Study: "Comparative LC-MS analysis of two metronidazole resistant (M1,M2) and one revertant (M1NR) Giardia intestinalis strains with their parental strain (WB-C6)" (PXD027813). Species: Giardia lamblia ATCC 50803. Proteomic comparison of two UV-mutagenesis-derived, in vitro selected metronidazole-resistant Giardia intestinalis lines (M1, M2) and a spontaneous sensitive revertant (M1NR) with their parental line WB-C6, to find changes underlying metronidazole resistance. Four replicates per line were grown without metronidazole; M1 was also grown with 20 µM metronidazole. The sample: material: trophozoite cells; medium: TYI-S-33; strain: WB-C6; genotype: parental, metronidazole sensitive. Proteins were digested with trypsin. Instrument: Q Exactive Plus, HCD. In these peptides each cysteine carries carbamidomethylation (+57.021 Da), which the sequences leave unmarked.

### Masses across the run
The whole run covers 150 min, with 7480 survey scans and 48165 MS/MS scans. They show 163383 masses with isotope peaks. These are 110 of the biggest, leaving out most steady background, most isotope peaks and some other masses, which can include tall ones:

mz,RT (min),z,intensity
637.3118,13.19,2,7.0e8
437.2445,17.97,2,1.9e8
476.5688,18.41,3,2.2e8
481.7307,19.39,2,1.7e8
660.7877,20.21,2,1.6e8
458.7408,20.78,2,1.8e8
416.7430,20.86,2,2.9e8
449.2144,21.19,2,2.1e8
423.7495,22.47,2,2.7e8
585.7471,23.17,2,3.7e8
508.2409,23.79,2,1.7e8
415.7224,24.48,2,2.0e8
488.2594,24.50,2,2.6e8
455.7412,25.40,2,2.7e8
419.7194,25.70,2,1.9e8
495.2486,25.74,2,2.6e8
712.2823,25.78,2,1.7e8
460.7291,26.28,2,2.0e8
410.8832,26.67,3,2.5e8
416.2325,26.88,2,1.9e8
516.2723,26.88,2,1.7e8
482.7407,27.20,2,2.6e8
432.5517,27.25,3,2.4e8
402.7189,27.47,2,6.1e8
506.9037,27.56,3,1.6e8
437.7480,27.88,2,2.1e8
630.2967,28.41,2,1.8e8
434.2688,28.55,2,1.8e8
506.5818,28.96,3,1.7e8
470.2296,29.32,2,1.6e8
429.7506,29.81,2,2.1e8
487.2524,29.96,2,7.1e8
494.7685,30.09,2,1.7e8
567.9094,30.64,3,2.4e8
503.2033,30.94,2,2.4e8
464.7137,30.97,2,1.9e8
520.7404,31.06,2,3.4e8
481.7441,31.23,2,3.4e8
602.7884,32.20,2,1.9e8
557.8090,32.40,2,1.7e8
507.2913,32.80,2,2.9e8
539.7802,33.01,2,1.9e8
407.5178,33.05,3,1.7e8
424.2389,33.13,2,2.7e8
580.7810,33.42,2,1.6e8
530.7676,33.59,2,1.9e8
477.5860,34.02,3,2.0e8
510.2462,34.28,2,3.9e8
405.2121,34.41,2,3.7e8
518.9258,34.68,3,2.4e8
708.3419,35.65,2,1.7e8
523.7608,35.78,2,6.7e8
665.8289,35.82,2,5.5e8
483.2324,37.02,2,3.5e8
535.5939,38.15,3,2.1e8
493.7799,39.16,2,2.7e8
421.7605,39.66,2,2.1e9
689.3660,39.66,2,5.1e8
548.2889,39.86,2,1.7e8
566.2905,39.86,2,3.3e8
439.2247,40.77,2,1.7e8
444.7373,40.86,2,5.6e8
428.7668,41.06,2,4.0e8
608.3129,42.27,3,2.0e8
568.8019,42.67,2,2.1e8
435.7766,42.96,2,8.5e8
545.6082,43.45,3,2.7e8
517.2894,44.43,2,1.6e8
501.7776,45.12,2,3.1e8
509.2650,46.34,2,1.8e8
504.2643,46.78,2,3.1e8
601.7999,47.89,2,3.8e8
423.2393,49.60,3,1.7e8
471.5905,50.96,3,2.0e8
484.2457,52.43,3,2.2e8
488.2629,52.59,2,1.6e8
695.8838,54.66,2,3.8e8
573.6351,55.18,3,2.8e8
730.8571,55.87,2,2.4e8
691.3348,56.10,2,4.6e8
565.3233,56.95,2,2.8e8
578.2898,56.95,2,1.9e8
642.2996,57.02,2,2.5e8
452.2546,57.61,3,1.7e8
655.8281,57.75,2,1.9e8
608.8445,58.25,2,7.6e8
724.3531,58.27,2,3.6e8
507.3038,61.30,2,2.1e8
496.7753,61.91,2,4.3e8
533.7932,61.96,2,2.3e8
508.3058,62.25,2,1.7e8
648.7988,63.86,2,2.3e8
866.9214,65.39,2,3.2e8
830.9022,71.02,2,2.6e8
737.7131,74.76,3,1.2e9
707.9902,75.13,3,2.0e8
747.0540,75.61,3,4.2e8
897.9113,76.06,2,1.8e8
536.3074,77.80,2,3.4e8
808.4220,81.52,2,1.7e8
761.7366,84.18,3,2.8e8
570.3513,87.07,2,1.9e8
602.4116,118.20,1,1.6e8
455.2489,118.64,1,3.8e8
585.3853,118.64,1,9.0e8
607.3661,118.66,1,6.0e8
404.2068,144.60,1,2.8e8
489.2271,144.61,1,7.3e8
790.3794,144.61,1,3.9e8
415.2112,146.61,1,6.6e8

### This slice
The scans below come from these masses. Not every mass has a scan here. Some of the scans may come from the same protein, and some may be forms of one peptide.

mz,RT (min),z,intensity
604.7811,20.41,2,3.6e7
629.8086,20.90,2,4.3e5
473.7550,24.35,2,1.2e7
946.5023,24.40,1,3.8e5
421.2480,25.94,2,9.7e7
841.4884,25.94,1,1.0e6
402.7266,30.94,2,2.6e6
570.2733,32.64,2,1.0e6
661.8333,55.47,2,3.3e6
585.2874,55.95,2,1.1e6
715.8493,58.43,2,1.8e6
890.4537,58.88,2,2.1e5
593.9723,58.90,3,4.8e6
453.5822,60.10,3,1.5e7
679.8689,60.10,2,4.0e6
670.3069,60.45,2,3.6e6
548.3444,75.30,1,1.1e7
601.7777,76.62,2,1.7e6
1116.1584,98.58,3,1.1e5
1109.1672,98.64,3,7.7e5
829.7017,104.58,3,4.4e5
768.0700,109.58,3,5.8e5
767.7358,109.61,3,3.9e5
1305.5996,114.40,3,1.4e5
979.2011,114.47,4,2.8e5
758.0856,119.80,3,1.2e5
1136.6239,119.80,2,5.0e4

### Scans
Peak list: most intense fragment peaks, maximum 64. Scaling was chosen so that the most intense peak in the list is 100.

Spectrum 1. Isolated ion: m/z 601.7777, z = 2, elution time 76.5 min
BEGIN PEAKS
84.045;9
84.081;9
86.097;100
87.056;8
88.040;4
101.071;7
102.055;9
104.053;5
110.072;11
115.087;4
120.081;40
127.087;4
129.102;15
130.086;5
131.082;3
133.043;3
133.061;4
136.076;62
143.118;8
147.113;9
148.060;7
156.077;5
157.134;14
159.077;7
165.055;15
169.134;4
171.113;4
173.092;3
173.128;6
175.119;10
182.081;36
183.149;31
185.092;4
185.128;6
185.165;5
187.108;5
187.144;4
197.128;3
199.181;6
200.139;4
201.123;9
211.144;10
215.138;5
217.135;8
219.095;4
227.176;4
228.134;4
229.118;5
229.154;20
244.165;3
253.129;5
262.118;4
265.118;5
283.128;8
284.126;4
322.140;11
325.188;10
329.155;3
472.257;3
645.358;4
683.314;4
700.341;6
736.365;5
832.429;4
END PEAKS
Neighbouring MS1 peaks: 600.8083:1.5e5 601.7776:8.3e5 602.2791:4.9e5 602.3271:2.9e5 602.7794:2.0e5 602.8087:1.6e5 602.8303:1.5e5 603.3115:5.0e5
Putative IDs:
1. PINFNNYGTY, very high
Fragment annotation: 86.097 is immonium L/I; 136.076 is immonium Y; 120.081 is immonium F; 182.081 is y1; 183.149 is a2; 322.140 is y3-H2O; 325.188 is b3; 211.144 is b2; 283.128 is y2; 87.056 is immonium N; 159.077 is int GT; 700.341 is b6; 265.118 is y2-H2O; 200.139 is int IN-CO; 683.314 is b6-NH3; 228.134 is int IN; 262.118 is int NF; 472.257 is b4; 131.082 is int GT-CO

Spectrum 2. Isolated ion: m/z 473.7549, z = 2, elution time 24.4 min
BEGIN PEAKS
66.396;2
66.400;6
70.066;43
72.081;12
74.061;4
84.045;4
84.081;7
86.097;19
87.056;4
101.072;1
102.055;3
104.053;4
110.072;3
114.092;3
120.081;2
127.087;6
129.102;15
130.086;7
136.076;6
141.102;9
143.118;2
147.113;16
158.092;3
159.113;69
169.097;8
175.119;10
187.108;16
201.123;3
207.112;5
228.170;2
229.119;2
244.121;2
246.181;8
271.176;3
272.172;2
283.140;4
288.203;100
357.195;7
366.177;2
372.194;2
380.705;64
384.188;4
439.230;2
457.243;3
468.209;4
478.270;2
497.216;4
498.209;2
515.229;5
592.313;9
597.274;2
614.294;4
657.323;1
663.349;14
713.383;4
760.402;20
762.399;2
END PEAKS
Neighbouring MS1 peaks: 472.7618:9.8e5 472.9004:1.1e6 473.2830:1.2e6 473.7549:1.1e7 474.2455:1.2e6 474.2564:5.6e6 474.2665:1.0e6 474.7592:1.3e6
Putative IDs:
1. SVPANTMVK, very high
Fragment annotation: 159.113 is a2; 380.705 is y7²⁺; 70.066 is immonium P; 760.402 is y7; 187.108 is b2; 147.113 is y1; 129.102 is y1-H2O; 663.349 is y6; 72.081 is immonium V; 592.313 is y5; 246.181 is y2; 169.097 is b2-H2O; 84.081 is immonium K-NH3; 130.086 is y1-NH3; 515.229 is int PANTM; 74.061 is immonium T; 283.140 is int PAN; 87.056 is immonium N; 104.053 is immonium M; 384.188 is int PANT; 614.294 is int PANTMV; 478.270 is y4; 372.194 is y7-NH3²⁺; 228.170 is y2-H2O

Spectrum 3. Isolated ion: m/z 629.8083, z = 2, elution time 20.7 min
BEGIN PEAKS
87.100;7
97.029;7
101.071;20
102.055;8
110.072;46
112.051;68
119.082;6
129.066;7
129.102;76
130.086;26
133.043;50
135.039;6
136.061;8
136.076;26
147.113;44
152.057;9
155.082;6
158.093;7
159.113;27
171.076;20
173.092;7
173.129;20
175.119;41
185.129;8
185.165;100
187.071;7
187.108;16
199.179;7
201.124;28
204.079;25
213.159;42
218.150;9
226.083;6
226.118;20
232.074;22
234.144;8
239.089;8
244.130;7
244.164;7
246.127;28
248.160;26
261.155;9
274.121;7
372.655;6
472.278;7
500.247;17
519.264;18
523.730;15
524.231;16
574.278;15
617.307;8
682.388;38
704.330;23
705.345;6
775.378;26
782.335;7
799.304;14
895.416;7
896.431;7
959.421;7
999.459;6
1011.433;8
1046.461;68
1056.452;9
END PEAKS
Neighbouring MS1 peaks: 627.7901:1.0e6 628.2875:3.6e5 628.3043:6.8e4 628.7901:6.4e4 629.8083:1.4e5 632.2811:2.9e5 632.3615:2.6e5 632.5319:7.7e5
Putative IDs:
1. IVSGCLEHDTK, very high
Fragment annotation: 185.165 is a2; 129.102 is y1-H2O; 1046.461 is y9; 133.043 is immonium C(cam); 110.072 is immonium H; 147.113 is y1; 213.159 is b2; 248.160 is y2; 130.086 is y1-NH3; 226.118 is int VSG-H2O; 500.247 is y4; 524.231 is y9²⁺+i; 523.730 is y9²⁺; 102.055 is immonium E; 244.130 is int VSG; 896.431 is b8; 959.421 is y8

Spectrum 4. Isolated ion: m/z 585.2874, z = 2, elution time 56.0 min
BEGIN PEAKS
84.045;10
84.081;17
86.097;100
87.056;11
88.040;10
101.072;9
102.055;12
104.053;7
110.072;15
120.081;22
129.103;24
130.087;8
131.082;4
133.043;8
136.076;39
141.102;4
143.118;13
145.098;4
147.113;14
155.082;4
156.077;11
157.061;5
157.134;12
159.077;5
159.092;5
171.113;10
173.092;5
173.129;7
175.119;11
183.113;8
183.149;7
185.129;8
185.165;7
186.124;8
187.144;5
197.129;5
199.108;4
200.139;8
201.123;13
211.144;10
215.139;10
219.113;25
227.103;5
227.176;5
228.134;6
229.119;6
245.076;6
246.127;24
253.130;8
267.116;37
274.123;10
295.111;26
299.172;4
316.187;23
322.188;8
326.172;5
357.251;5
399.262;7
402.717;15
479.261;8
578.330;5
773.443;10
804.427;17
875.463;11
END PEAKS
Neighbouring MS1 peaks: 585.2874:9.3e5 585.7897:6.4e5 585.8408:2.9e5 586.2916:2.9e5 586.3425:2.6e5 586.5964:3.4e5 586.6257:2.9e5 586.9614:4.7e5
Putative IDs:
1. YMAPEVFQGK, very high
Fragment annotation: 136.076 is immonium Y; 267.116 is a2; 295.111 is b2; 129.103 is y1-H2O; 120.081 is immonium F; 804.427 is y7; 84.081 is immonium K-NH3; 402.717 is y7²⁺; 147.113 is y1; 102.055 is immonium E; 875.463 is y8; 84.045 is immonium E-H2O; 101.072 is immonium Q; 130.087 is y1-NH3; 186.124 is y2-H2O; 479.261 is y4; 104.053 is immonium M; 578.330 is y5; 326.172 is int PEV

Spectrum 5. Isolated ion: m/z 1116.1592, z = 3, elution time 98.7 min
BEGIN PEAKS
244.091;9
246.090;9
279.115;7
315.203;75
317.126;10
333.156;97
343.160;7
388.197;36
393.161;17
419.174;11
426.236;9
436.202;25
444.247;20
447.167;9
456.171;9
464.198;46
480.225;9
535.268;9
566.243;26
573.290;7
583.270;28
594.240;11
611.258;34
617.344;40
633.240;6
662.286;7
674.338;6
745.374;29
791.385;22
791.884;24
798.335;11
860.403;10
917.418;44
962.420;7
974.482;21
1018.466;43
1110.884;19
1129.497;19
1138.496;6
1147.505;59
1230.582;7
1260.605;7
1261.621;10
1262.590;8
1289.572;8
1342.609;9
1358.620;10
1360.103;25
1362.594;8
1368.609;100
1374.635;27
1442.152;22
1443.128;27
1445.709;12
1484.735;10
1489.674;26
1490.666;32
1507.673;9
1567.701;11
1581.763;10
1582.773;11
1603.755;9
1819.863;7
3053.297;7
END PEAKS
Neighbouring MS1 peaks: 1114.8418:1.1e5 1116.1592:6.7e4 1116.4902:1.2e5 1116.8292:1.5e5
Putative IDs:
1. FANMFPDQDVNEVTNLDNLETGDATEEPAK, carrying a sodium ion in place of a proton (+21.982 Da) at an undetermined site, high
Fragment annotation: 1368.609 is y25²⁺; 333.156 is b3; 315.203 is y3; 1147.505 is y11; 464.198 is b4; 917.418 is y9; 1018.466 is y10; 611.258 is b5; 1490.666 is y14+i; 745.374 is y7; 583.270 is a5; 1374.635 is y13; 1489.674 is y14; 436.202 is a4; 1360.103 is y25-NH3²⁺; 1442.152 is y26²⁺; 444.247 is y4; 1129.497 is y11-H2O; 393.161 is int NMF; 594.240 is b5-NH3; 860.403 is y8; 1507.673 is y27²⁺; 244.091 is int DQ; 447.167 is b4-NH3; 426.236 is y4-H2O; 246.090 is int NM; 1262.590 is y23²⁺; 1260.605 is y12; 573.290 is y5; 279.115 is int MF; 343.160 is int VNE; 674.338 is y6

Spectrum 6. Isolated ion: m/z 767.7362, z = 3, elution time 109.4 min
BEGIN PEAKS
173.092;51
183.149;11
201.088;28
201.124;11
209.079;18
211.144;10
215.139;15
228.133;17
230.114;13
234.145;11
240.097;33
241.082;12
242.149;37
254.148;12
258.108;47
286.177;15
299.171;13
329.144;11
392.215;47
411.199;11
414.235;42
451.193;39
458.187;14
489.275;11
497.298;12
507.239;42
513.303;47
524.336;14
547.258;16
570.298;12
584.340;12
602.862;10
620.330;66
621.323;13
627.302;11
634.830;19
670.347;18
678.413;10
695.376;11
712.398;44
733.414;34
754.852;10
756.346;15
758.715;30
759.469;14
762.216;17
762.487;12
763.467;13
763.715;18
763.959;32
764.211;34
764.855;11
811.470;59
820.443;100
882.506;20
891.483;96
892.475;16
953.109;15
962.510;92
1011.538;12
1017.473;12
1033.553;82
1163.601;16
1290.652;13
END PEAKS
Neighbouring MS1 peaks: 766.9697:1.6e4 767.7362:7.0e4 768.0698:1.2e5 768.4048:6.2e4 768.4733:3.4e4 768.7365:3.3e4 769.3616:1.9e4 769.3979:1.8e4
Putative IDs:
1. TALQVAQVAEQEAAASILDSASK, very high
Fragment annotation: 820.443 is y8; 891.483 is y9; 962.510 is y10; 1033.553 is y11; 620.330 is y6; 811.470 is b8; 173.092 is b2; 258.108 is int EQ; 392.215 is y4; 513.303 is b5; 712.398 is b7; 507.239 is y5; 414.235 is b4; 242.149 is int LQ; 733.414 is y7; 240.097 is int EQ-H2O; 201.088 is int AE; 882.506 is b9; 228.133 is int QV; 286.177 is b3; 458.187 is int AEQE; 230.114 is int AAS; 299.171 is int QVA; 1290.652 is y13; 1011.538 is b10; 584.340 is b6; 201.124 is int SI; 329.144 is int AEQ; 234.145 is y2; 695.376 is b7-NH3

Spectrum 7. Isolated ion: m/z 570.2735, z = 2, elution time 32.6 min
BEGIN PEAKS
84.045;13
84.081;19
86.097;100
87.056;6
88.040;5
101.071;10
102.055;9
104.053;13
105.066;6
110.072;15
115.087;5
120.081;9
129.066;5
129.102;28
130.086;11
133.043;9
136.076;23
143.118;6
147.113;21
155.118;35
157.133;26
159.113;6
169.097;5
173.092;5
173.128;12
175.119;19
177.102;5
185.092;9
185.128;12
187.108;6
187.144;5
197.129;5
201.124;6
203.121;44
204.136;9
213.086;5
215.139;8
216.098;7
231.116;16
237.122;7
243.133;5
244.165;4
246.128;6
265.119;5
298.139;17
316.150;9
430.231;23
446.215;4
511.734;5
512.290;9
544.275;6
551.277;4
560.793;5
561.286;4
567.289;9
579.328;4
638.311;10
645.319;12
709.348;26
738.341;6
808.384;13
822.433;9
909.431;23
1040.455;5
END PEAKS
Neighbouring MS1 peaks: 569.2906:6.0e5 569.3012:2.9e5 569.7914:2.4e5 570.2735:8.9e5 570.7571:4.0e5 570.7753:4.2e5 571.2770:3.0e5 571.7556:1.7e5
Putative IDs:
1. VMTYTNPEGK, very high
Fragment annotation: 203.121 is a2; 129.102 is y1-H2O; 136.076 is immonium Y; 909.431 is y8; 430.231 is y4; 147.113 is y1; 84.081 is immonium K-NH3; 231.116 is b2; 84.045 is immonium E-H2O; 104.053 is immonium M; 808.384 is y7; 645.319 is y6; 130.086 is y1-NH3; 102.055 is immonium E; 316.150 is y3-NH3; 204.136 is y2; 87.056 is immonium N; 544.275 is y5; 187.108 is y2-NH3; 511.734 is y9-H2O²⁺; 446.215 is y8-H2O²⁺

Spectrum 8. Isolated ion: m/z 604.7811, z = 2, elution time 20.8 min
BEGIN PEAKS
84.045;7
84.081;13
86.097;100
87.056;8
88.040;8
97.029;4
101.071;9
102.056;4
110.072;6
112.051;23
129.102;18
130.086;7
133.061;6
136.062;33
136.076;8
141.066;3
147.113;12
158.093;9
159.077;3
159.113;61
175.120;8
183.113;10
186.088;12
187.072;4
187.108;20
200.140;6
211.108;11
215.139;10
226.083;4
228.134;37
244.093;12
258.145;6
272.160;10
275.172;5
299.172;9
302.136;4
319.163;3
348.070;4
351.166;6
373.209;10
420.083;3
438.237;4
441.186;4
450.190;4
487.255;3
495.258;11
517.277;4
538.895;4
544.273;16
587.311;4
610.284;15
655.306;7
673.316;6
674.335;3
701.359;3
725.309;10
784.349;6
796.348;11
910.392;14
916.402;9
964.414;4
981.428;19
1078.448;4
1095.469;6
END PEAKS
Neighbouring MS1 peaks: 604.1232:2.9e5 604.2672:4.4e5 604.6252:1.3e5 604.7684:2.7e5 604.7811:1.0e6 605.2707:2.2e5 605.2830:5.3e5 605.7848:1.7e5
Putative IDs:
1. INANADN[Deamidated]GYQK, very high
Fragment annotation: 86.097 is immonium L/I; 228.134 is b2; 981.428 is y9; 129.102 is y1-H2O; 610.284 is y5; 910.392 is y8; 84.081 is immonium K-NH3; 147.113 is y1; 186.088 is int NA; 495.258 is y4; 796.348 is y7; 211.108 is b2-NH3; 725.309 is y6; 101.071 is immonium Q; 299.172 is b3; 158.093 is int NA-CO; 87.056 is immonium N; 88.040 is immonium D; 136.076 is immonium Y; 84.045 is immonium Q-NH3; 130.086 is y1-NH3; 200.140 is a2; 1095.469 is y10; 258.145 is y2-NH3; 275.172 is y2; 187.072 is int AD; 1078.448 is y10-NH3; 438.237 is y3; 159.077 is int AD-CO

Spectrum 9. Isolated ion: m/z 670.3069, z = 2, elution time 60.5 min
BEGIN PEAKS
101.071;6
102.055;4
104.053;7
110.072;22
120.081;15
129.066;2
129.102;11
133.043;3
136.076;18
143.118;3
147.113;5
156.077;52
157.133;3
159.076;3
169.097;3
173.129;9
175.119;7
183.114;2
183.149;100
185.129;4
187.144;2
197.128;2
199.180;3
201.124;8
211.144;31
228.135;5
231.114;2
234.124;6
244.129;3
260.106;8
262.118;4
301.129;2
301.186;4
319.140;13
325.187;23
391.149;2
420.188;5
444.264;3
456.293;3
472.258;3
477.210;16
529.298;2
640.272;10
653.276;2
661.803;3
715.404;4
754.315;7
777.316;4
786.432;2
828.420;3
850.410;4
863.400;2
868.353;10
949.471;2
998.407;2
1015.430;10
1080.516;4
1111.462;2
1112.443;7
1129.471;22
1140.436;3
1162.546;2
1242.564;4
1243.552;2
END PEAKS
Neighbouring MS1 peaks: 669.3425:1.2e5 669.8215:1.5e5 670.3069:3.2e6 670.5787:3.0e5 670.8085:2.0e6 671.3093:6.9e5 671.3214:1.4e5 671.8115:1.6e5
Relative to scan 1, this peptide measures about 137.06 Da heavier. Shared peaks include that scan's b2, b3 and b4. Shifted by that mass: scan 1's y1 to 319.140 (y2 here), y2 to 420.188 (y3 here).
Putative IDs:
1. PINFNNYGTYH, very high
Fragment annotation: 183.149 is a2; 156.077 is y1; 211.144 is b2; 325.187 is b3; 1129.471 is y9; 110.072 is immonium H; 136.076 is immonium Y; 477.210 is y4; 120.081 is immonium F; 319.140 is y2; 868.353 is y7; 640.272 is y5; 1015.430 is y8; 1112.443 is y9-NH3; 754.315 is y6; 234.124 is int NF-CO; 420.188 is y3; 228.135 is int IN; 262.118 is int NF; 1242.564 is y10; 159.076 is int GT; 472.258 is b4; 1111.462 is y9-H2O; 301.129 is y2-H2O; 863.400 is b7; 998.407 is y8-NH3

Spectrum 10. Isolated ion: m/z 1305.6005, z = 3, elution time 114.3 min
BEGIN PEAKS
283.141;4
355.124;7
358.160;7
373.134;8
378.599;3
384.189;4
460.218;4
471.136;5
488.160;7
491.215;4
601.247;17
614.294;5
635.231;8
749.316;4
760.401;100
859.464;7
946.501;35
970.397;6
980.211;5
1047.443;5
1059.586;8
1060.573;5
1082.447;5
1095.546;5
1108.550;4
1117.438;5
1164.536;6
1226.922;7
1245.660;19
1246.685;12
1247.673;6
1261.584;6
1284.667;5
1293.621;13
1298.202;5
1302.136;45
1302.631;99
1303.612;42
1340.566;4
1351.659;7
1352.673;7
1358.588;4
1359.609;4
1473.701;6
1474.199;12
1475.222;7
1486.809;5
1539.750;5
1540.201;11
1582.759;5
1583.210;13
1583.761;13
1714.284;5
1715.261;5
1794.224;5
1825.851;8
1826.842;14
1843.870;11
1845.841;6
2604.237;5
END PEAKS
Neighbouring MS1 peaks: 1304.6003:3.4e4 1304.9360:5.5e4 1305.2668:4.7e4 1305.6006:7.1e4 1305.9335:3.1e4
Putative IDs:
1. IDEQDFSMDEVPYQAEEDHFQIWLSVPANTMVK picked at isotope +3, high
Fragment annotation: 760.401 is y7; 1302.631 is y22²⁺+i; 1302.136 is y22²⁺; 946.501 is y9; 1245.660 is y11; 601.247 is b5; 1293.621 is y22-NH3²⁺; 1474.199 is y25²⁺+i; 373.134 is int DEQ; 1059.586 is y10; 488.160 is int DEQD; 358.160 is b3; 1351.659 is y23²⁺; 859.464 is y8; 355.124 is int DEQ-H2O; 1473.701 is y25²⁺; 1486.809 is y13; 614.294 is int PANTMV; 384.189 is int PANT; 460.218 is int PYQA; 283.141 is int PAN

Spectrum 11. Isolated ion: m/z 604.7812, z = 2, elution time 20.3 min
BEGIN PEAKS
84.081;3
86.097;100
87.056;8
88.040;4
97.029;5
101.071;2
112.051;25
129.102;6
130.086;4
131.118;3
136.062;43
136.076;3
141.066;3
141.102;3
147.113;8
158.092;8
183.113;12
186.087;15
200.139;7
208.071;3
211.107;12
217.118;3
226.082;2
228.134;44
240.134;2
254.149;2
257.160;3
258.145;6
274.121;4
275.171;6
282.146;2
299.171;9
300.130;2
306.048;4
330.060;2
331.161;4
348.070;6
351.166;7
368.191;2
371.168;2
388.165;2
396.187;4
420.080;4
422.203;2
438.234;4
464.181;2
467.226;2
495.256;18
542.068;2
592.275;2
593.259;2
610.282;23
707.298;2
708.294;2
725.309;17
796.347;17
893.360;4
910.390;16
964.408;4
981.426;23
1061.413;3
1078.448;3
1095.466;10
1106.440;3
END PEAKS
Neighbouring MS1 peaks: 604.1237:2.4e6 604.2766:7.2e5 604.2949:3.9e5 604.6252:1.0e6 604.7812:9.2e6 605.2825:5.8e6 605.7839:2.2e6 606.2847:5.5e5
The same precursor as scan 8. Shared peaks include scan 8's y3, y4, y5, y6, y7, y8, y9 and y10.
Putative IDs:
1. INANADN[Deamidated]GYQK, very high
Fragment annotation: 86.097 is immonium L/I; 228.134 is b2; 610.282 is y5; 981.426 is y9; 495.256 is y4; 796.347 is y7; 725.309 is y6; 910.390 is y8; 186.087 is int NA; 211.107 is b2-NH3; 1095.466 is y10; 299.171 is b3; 147.113 is y1; 158.092 is int NA-CO; 87.056 is immonium N; 200.139 is a2; 275.171 is y2; 258.145 is y2-NH3; 129.102 is y1-H2O; 438.234 is y3; 88.040 is immonium D; 396.187 is b4-NH3; 964.408 is y9-NH3; 130.086 is y1-NH3; 893.360 is y8-NH3; 257.160 is y2-H2O; 1078.448 is y10-NH3; 136.076 is immonium Y; 84.081 is immonium K-NH3; 371.168 is int NANA; 101.071 is immonium Q; 300.130 is int NAN; 707.298 is y6-H2O; 593.259 is y5-NH3; 467.226 is b5-NH3; 282.146 is b3-NH3

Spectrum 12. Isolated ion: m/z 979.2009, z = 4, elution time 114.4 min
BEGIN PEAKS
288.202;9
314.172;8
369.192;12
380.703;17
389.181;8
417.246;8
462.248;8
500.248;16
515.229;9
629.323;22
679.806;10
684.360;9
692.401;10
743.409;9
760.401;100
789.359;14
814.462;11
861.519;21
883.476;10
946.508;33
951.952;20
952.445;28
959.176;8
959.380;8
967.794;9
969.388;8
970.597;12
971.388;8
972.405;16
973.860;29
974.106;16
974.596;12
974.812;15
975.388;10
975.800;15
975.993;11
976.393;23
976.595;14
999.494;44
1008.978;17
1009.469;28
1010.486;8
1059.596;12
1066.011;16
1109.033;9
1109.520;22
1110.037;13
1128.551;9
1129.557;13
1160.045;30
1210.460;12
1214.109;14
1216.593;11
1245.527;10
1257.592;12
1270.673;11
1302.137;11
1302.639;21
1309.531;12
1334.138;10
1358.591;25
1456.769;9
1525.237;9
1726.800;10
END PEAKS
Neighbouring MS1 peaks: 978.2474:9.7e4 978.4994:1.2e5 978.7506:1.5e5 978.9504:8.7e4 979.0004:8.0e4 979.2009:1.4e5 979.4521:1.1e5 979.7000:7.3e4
Putative IDs:
1. IDEQDFSMDEVPYQAEEDHFQIWLSVPANTMVK picked at isotope +2, low
Fragment annotation: 760.401 is y7; 999.494 is y17-NH3²⁺; 946.508 is y9; 629.323 is y16³⁺; 1302.639 is y22²⁺+i; 380.703 is y7²⁺; 1059.596 is y10; 1309.531 is b11; 1210.460 is b10; 1302.137 is y22²⁺; 515.229 is int PANTM; 389.181 is int PYQ

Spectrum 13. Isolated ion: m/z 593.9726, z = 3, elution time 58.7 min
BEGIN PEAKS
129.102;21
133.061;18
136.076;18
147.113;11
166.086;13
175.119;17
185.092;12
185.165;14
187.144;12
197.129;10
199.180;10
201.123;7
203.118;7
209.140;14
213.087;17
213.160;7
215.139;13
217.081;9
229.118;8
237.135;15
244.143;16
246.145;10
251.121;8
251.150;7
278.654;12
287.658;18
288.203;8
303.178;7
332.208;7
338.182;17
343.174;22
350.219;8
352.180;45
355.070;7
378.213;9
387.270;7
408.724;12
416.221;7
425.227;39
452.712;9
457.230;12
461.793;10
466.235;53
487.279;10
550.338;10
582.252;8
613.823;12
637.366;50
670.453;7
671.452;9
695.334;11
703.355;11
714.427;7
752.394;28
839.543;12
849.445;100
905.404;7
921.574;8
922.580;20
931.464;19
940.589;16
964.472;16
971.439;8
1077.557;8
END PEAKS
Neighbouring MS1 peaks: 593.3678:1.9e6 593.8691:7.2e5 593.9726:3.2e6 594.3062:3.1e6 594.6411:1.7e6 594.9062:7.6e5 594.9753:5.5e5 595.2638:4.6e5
Putative IDs:
1. HVLHSELDPDSYVLR, very high
Fragment annotation: 849.445 is y7; 466.235 is b8²⁺; 637.366 is y5; 352.180 is b6²⁺; 425.227 is y7²⁺; 752.394 is y6; 343.174 is b6-H2O²⁺; 931.464 is b8; 287.658 is b5²⁺; 136.076 is immonium Y; 175.119 is y1; 213.087 is int DP; 338.182 is int LHS; 964.472 is y8; 244.143 is b4²⁺; 237.135 is b2; 185.165 is int VL-CO; 209.140 is a2; 408.724 is b7²⁺; 457.230 is b8-H2O²⁺; 185.092 is int DP-CO; 278.654 is b5-H2O²⁺; 703.355 is b6; 487.279 is b4; 550.338 is y4; 217.081 is int SE; 229.118 is int LD; 350.219 is b3; 288.203 is y2; 1077.557 is y9; 387.270 is y3; 332.208 is b3-H2O; 201.123 is int LD-CO; 416.221 is y7-H2O²⁺; 251.150 is int LH; 213.160 is int VL

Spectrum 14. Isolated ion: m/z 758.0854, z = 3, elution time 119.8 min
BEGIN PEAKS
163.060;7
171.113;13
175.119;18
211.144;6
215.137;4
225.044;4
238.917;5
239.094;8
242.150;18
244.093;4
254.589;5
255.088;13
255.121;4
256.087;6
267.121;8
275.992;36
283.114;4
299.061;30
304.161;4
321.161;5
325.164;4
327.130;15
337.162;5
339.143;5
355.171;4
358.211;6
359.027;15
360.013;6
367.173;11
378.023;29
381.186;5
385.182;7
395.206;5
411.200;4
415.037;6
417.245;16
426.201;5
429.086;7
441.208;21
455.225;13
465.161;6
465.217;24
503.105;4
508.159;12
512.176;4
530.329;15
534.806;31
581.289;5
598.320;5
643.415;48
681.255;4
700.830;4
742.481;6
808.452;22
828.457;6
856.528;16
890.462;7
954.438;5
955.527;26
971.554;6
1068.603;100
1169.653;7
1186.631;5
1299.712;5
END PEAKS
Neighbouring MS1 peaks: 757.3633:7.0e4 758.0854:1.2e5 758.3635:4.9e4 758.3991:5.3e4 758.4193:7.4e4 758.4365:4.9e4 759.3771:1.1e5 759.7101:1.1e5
Putative IDs:
1. LGALNEPLFFTPDNVLLLER picked at isotope +1, low
2. LGALNEPIFFTPDNVLLLER picked at isotope +1, low
Fragment annotation, assuming the first: 1068.603 is y9; 643.415 is y5; 534.806 is y9²⁺; 955.527 is b9; 808.452 is b8; 242.150 is b3; 175.119 is y1; 856.528 is y7; 417.245 is y3; 327.130 is int PDN; 530.329 is y4; 171.113 is b2; 1169.653 is y10; 211.144 is int PL; 828.457 is y14-H2O²⁺; 971.554 is y8; 358.211 is int PLF; 742.481 is y6; 598.320 is b6; 426.201 is int PDNV; 581.289 is b6-NH3; 244.093 is int NE; 304.161 is y2

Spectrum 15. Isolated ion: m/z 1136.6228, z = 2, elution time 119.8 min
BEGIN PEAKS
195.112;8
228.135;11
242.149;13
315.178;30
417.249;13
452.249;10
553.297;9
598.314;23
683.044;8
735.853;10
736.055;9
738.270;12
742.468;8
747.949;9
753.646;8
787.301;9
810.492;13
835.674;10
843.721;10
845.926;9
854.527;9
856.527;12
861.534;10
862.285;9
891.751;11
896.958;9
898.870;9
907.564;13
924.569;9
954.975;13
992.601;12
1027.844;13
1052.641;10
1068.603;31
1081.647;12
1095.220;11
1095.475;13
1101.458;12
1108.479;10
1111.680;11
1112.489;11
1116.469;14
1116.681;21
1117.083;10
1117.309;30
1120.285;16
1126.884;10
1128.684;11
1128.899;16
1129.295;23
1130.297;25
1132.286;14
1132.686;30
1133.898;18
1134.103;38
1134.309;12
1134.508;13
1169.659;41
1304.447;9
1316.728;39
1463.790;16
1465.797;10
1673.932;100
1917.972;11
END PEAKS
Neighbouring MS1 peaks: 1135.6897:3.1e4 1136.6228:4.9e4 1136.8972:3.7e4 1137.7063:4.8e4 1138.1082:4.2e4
Putative IDs:
1. LGALNEPLFFTPDNVLLLER picked at isotope +1, low
2. LGALNEPIFFTPDNVLLLER picked at isotope +1, low
Fragment annotation, assuming the first: 1673.932 is y14; 1169.659 is y10; 1316.728 is y11; 1068.603 is y9; 598.314 is b6; 1463.790 is y12; 242.149 is b3; 417.249 is y3; 856.527 is y7; 452.249 is b5-NH3; 742.468 is y6

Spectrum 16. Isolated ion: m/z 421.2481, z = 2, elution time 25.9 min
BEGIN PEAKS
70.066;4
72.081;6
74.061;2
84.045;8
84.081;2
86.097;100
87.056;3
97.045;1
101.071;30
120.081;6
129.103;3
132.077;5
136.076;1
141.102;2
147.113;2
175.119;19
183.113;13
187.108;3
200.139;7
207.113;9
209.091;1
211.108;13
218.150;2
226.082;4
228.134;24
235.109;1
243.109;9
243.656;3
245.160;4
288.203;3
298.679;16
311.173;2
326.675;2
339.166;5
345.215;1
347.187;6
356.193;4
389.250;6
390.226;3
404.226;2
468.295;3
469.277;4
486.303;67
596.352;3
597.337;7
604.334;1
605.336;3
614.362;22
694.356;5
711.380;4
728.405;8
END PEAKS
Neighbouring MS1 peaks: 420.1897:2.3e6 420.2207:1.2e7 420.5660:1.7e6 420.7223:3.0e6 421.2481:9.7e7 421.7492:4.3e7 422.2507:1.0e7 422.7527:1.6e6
Putative IDs:
1. LNQPTIR, very high
Fragment annotation: 86.097 is immonium L/I; 486.303 is y4; 101.071 is immonium Q; 228.134 is b2; 614.362 is y5; 175.119 is y1; 298.679 is y5-H2O²⁺; 211.108 is b2-NH3; 243.109 is int NQ; 84.045 is immonium Q-NH3; 728.405 is y6; 200.139 is a2; 597.337 is y5-NH3; 389.250 is y3; 339.166 is b3-NH3; 356.193 is b3; 711.380 is y6-NH3; 70.066 is immonium P; 469.277 is y4-NH3; 596.352 is y5-H2O; 87.056 is immonium N; 288.203 is y2; 243.656 is y4²⁺; 468.295 is y4-H2O; 74.061 is immonium T

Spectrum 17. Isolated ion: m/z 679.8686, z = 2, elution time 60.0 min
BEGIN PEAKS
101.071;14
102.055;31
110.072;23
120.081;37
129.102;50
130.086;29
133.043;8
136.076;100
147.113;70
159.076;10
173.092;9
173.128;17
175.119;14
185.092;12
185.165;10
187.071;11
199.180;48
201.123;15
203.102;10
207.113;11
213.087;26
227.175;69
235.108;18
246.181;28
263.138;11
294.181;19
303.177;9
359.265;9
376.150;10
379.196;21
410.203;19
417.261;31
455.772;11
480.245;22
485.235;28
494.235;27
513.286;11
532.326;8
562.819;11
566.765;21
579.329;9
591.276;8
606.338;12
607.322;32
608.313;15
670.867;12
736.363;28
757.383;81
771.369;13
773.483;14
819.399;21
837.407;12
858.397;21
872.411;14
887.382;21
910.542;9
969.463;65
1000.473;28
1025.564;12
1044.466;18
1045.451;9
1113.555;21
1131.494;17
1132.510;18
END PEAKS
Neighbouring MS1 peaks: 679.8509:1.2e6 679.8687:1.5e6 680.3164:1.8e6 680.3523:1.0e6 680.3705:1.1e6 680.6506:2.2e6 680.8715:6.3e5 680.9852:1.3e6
Putative IDs:
1. FSVDHTAEILVK, very high
Fragment annotation: 147.113 is y1; 129.102 is y1-H2O; 120.081 is immonium F; 102.055 is immonium E; 130.086 is y1-NH3; 1000.473 is b9; 246.181 is y2; 110.072 is immonium H; 887.382 is b8; 1113.555 is b10; 235.108 is b2; 773.483 is y7; 1025.564 is y9; 670.867 is prec-H2O²⁺; 606.338 is y11²⁺; 513.286 is y9²⁺; 207.113 is a2; 562.819 is y10²⁺; 455.772 is y8²⁺; 910.542 is y8; 359.265 is y3

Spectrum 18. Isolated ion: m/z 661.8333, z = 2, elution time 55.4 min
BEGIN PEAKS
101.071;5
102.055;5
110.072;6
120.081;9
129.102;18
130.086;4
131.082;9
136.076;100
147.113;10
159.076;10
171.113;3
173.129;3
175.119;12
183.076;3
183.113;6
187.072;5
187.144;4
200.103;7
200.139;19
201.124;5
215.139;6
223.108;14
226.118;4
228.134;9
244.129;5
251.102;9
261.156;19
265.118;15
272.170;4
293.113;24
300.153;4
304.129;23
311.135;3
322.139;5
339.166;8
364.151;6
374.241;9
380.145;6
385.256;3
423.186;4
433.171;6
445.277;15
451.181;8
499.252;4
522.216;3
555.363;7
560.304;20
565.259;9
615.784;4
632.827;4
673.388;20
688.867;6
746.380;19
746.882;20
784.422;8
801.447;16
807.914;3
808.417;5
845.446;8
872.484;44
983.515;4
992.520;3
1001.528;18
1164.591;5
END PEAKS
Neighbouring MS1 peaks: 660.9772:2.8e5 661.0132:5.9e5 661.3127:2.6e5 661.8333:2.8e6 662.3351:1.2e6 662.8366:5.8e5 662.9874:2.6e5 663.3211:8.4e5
Putative IDs:
1. ASYEAQIDALNK, very high
Fragment annotation: 136.076 is immonium Y; 872.484 is y8; 293.113 is int YE; 304.129 is b3-H2O; 673.388 is y6; 560.304 is y5; 200.139 is int LN-CO; 261.156 is y2; 1001.528 is y9; 129.102 is y1-H2O; 801.447 is y7; 265.118 is int YE-CO; 445.277 is y4; 223.108 is int SY-CO; 159.076 is b2; 147.113 is y1; 131.082 is a2; 228.134 is int LN; 374.241 is y3; 251.102 is int SY; 451.181 is b4; 784.422 is y7-NH3; 200.103 is int AQ; 364.151 is int YEA; 433.171 is b4-H2O; 380.145 is int SYE; 102.055 is immonium E; 322.139 is b3; 244.129 is y2-NH3; 101.071 is immonium Q; 1164.591 is y10; 187.072 is int DA; 130.086 is y1-NH3; 423.186 is a4; 300.153 is int IDA; 983.515 is y9-H2O; 522.216 is b5

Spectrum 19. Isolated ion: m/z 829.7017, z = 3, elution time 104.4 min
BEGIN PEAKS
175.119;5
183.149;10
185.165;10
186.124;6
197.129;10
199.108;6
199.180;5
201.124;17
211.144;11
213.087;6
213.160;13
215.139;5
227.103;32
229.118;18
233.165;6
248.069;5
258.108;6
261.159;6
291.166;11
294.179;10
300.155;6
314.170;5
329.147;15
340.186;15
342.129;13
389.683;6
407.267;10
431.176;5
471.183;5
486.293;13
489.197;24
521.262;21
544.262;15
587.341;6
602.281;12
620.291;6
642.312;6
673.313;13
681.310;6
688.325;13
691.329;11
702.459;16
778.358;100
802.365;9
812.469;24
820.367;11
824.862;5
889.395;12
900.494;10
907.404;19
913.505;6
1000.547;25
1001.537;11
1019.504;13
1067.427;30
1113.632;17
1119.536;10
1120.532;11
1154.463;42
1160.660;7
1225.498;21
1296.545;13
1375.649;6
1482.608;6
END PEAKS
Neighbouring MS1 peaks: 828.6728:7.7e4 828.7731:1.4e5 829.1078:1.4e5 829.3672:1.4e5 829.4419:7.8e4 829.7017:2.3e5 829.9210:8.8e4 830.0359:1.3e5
Putative IDs:
1. EETFLAELADAAASCEPSSSESGK picked at isotope +1, very high
Fragment annotation: 778.358 is y8; 1154.463 is y11; 227.103 is int EP; 1067.427 is y10; 489.197 is b4-H2O; 1225.498 is y12; 907.404 is y9; 329.147 is int ADAA; 342.129 is b3-H2O; 1296.545 is y13; 673.313 is b6-H2O; 889.395 is y9-H2O; 602.281 is b5-H2O; 820.367 is b7; 691.329 is b6; 291.166 is y3; 1120.532 is b10+i; 1119.536 is b10; 802.365 is b7-H2O; 199.108 is int EP-CO; 258.108 is int ADA; 389.683 is y8²⁺; 300.155 is int LAD; 233.165 is int FL-CO; 681.310 is y7; 261.159 is int FL; 186.124 is y2-H2O; 1482.608 is y15; 620.291 is b5; 824.862 is y17-H2O²⁺; 314.170 is int LAE; 248.069 is int SC

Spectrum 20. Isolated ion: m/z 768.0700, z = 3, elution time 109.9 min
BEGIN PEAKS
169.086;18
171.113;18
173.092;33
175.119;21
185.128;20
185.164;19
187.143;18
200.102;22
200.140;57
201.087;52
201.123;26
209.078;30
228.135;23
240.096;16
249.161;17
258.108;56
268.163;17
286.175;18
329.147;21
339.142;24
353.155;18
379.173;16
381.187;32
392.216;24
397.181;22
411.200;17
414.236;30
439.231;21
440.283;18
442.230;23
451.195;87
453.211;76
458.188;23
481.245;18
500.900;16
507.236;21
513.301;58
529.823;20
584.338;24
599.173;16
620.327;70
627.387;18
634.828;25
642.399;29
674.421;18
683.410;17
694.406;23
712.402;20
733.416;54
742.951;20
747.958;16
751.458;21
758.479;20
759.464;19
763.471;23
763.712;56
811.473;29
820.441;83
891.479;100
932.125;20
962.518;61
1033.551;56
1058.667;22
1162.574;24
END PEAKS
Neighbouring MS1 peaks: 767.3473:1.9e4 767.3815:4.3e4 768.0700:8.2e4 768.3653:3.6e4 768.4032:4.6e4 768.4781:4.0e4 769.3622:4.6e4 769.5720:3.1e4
Putative IDs:
1. TALQVAQVAEQEAAASILDSASK picked at isotope +1, very high
Fragment annotation: 891.479 is y9; 820.441 is y8; 620.327 is y6; 962.518 is y10; 513.301 is b5; 1033.551 is y11; 733.416 is y7; 173.092 is b2; 414.236 is b4; 811.473 is b8; 584.338 is b6; 1162.574 is y12; 392.216 is y4; 458.188 is int AEQE; 329.147 is int AEQ; 507.236 is y5; 712.402 is b7; 286.175 is b3; 268.163 is b3-H2O

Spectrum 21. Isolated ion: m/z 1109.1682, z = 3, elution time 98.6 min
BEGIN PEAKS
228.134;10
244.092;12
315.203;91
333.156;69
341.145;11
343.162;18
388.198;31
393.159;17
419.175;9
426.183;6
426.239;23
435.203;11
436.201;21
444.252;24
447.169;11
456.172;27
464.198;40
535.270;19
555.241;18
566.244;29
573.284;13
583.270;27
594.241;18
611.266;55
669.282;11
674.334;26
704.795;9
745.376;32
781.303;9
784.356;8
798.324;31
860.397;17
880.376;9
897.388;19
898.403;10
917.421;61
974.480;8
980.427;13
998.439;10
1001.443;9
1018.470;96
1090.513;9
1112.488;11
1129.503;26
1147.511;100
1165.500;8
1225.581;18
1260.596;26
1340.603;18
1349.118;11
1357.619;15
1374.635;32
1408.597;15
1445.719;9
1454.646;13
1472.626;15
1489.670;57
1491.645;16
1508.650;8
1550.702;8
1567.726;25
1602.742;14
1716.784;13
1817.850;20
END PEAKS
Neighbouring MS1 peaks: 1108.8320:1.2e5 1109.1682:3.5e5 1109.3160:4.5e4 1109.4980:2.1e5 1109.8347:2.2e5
Putative IDs:
1. FANMFPDQDVNEVTNLDNLETGDATEEPAK picked at isotope +1, very high
Fragment annotation: 1147.511 is y11; 1018.470 is y10; 315.203 is y3; 333.156 is b3; 917.421 is y9; 1489.670 is y14; 611.266 is b5; 464.198 is b4; 745.376 is y7; 1374.635 is y13; 583.270 is a5; 456.172 is int PDQD; 1129.503 is y11-H2O; 1260.596 is y12; 674.334 is y6; 444.252 is y4; 426.239 is y4-H2O; 436.201 is a4; 1817.850 is y17; 594.241 is b5-NH3; 343.162 is int QDV; 555.241 is int PDQDV; 860.397 is y8; 393.159 is int NMF; 1408.597 is b12; 1357.619 is y25²⁺; 1472.626 is y14-NH3; 1602.742 is y15; 573.284 is y5; 1716.784 is y16; 244.092 is int DQ; 447.169 is b4-NH3; 1349.118 is y25-NH3²⁺; 341.145 is int PDQ; 669.282 is int PDQDVN; 228.134 is int NL; 1001.443 is y10-NH3; 1165.500 is b10

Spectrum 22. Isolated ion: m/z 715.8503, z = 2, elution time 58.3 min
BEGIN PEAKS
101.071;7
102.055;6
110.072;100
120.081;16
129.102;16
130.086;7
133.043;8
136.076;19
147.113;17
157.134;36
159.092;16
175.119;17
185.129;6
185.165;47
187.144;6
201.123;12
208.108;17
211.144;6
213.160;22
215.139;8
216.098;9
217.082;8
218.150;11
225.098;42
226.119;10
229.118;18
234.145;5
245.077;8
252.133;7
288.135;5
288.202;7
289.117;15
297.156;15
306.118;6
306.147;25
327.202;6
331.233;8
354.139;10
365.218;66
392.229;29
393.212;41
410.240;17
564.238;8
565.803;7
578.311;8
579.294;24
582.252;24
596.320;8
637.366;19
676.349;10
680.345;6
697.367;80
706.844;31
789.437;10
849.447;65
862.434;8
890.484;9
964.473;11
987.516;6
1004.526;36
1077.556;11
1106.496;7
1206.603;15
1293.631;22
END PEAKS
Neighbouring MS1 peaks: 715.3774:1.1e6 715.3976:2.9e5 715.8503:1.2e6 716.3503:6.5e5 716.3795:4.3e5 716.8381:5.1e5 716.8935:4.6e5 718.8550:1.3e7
Relative to scan 13, the neutral mass is about 349.21 Da lighter. Shared peaks include scan 13's y1, y2, y5, y7, y8 and y9. Moved by the same mass: that scan's b6 to 354.139 (b3 here), b8 to 582.252 (b5 here).
Putative IDs:
1. HSELDPDSYVLR, very high
Fragment annotation: 110.072 is immonium H; 849.447 is y7; 225.098 is b2; 706.844 is prec-H2O²⁺; 582.252 is b5; 1293.631 is y11; 637.366 is y5; 136.076 is immonium Y; 175.119 is y1; 1206.603 is y10; 964.473 is y8; 1077.556 is y9; 354.139 is b3; 564.238 is b5-H2O; 288.202 is y2; 102.055 is immonium E

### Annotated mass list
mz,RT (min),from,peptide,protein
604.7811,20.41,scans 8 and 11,INANADN[Deamidated]GYQK,Uncharacterized protein (A8BVK6)
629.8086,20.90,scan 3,IVSGCLEHDTK,Ankyrin repeat protein 1 (A8BC91)
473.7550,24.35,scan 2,SVPANTMVK,Uncharacterized protein (A8BVK6)
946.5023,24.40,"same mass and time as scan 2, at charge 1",SVPANTMVK,Uncharacterized protein (A8BVK6)
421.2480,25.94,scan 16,LNQPTIR,Uncharacterized protein (A8BVK6)
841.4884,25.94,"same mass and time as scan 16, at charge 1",LNQPTIR,Uncharacterized protein (A8BVK6)
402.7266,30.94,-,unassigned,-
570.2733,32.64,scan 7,VMTYTNPEGK,non-specific serine/threonine protein kinase (A8BDH0)
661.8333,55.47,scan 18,ASYEAQIDALNK,non-specific serine/threonine protein kinase (A8BDH0)
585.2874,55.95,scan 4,YMAPEVFQGK,non-specific serine/threonine protein kinase (A8BDH0)
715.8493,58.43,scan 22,HSELDPDSYVLR,Uncharacterized protein (A8BVK6)
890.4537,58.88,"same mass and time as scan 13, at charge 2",HVLHSELDPDSYVLR,Uncharacterized protein (A8BVK6)
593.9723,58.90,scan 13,HVLHSELDPDSYVLR,Uncharacterized protein (A8BVK6)
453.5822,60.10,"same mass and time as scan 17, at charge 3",FSVDHTAEILVK,Uncharacterized protein (A8BVK6)
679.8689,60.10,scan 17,FSVDHTAEILVK,Uncharacterized protein (A8BVK6)
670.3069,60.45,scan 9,PINFNNYGTYH,Uncharacterized protein (A8BVK6)
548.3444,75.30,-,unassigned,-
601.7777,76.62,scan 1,PINFNNYGTY,Uncharacterized protein (A8BVK6)
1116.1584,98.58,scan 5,"FANMFPDQDVNEVTNLDNLETGDATEEPAK plus a sodium ion in place of a proton (+21.982 Da), site not determined",non-specific serine/threonine protein kinase (A8BDH0)
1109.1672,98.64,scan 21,FANMFPDQDVNEVTNLDNLETGDATEEPAK picked at isotope +1,non-specific serine/threonine protein kinase (A8BDH0)
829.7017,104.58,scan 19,EETFLAELADAAASCEPSSSESGK picked at isotope +1,Ankyrin repeat protein 1 (A8BC91)
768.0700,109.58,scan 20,TALQVAQVAEQEAAASILDSASK picked at isotope +1,Ankyrin repeat protein 1 (A8BC91)
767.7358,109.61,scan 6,TALQVAQVAEQEAAASILDSASK,Ankyrin repeat protein 1 (A8BC91)
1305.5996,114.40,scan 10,IDEQDFSMDEVPYQAEEDHFQIWLSVPANTMVK picked at isotope +3,Uncharacterized protein (A8BVK6)
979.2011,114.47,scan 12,IDEQDFSMDEVPYQAEEDHFQIWLSVPANTMVK picked at isotope +2 (uncertain),"Uncharacterized protein (A8BVK6), if the peptide is right"
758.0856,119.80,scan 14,LGALNEPLFFTPDNVLLLER picked at isotope +1 (I or L uncertain),Ankyrin repeat protein 1 (A8BC91)
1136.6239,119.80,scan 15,LGALNEPLFFTPDNVLLLER picked at isotope +1 (I or L uncertain),Ankyrin repeat protein 1 (A8BC91)

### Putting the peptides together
- Scans 1, 2, 8, 9, 10, 11, 13, 16, 17 and 22: 9 peptides of Uncharacterized protein (GL50803_004239, A8BVK6). These scans cover residues 2-56 and 62-94 of its 98 residues. Scan 12 may belong here too.
- Scans 3, 6, 14, 15, 19 and 20: 4 peptides of Ankyrin repeat protein 1 (GL50803_007375, A8BC91). These scans cover residues 147-166, 269-279, 455-478 and 772-794 of its 794 residues.
- Scans 4, 5, 7, 18 and 21: 4 peptides of non-specific serine/threonine protein kinase (GL50803_009421, A8BDH0). These scans cover residues 40-49, 186-195, 275-304 and 342-353 of its 584 residues.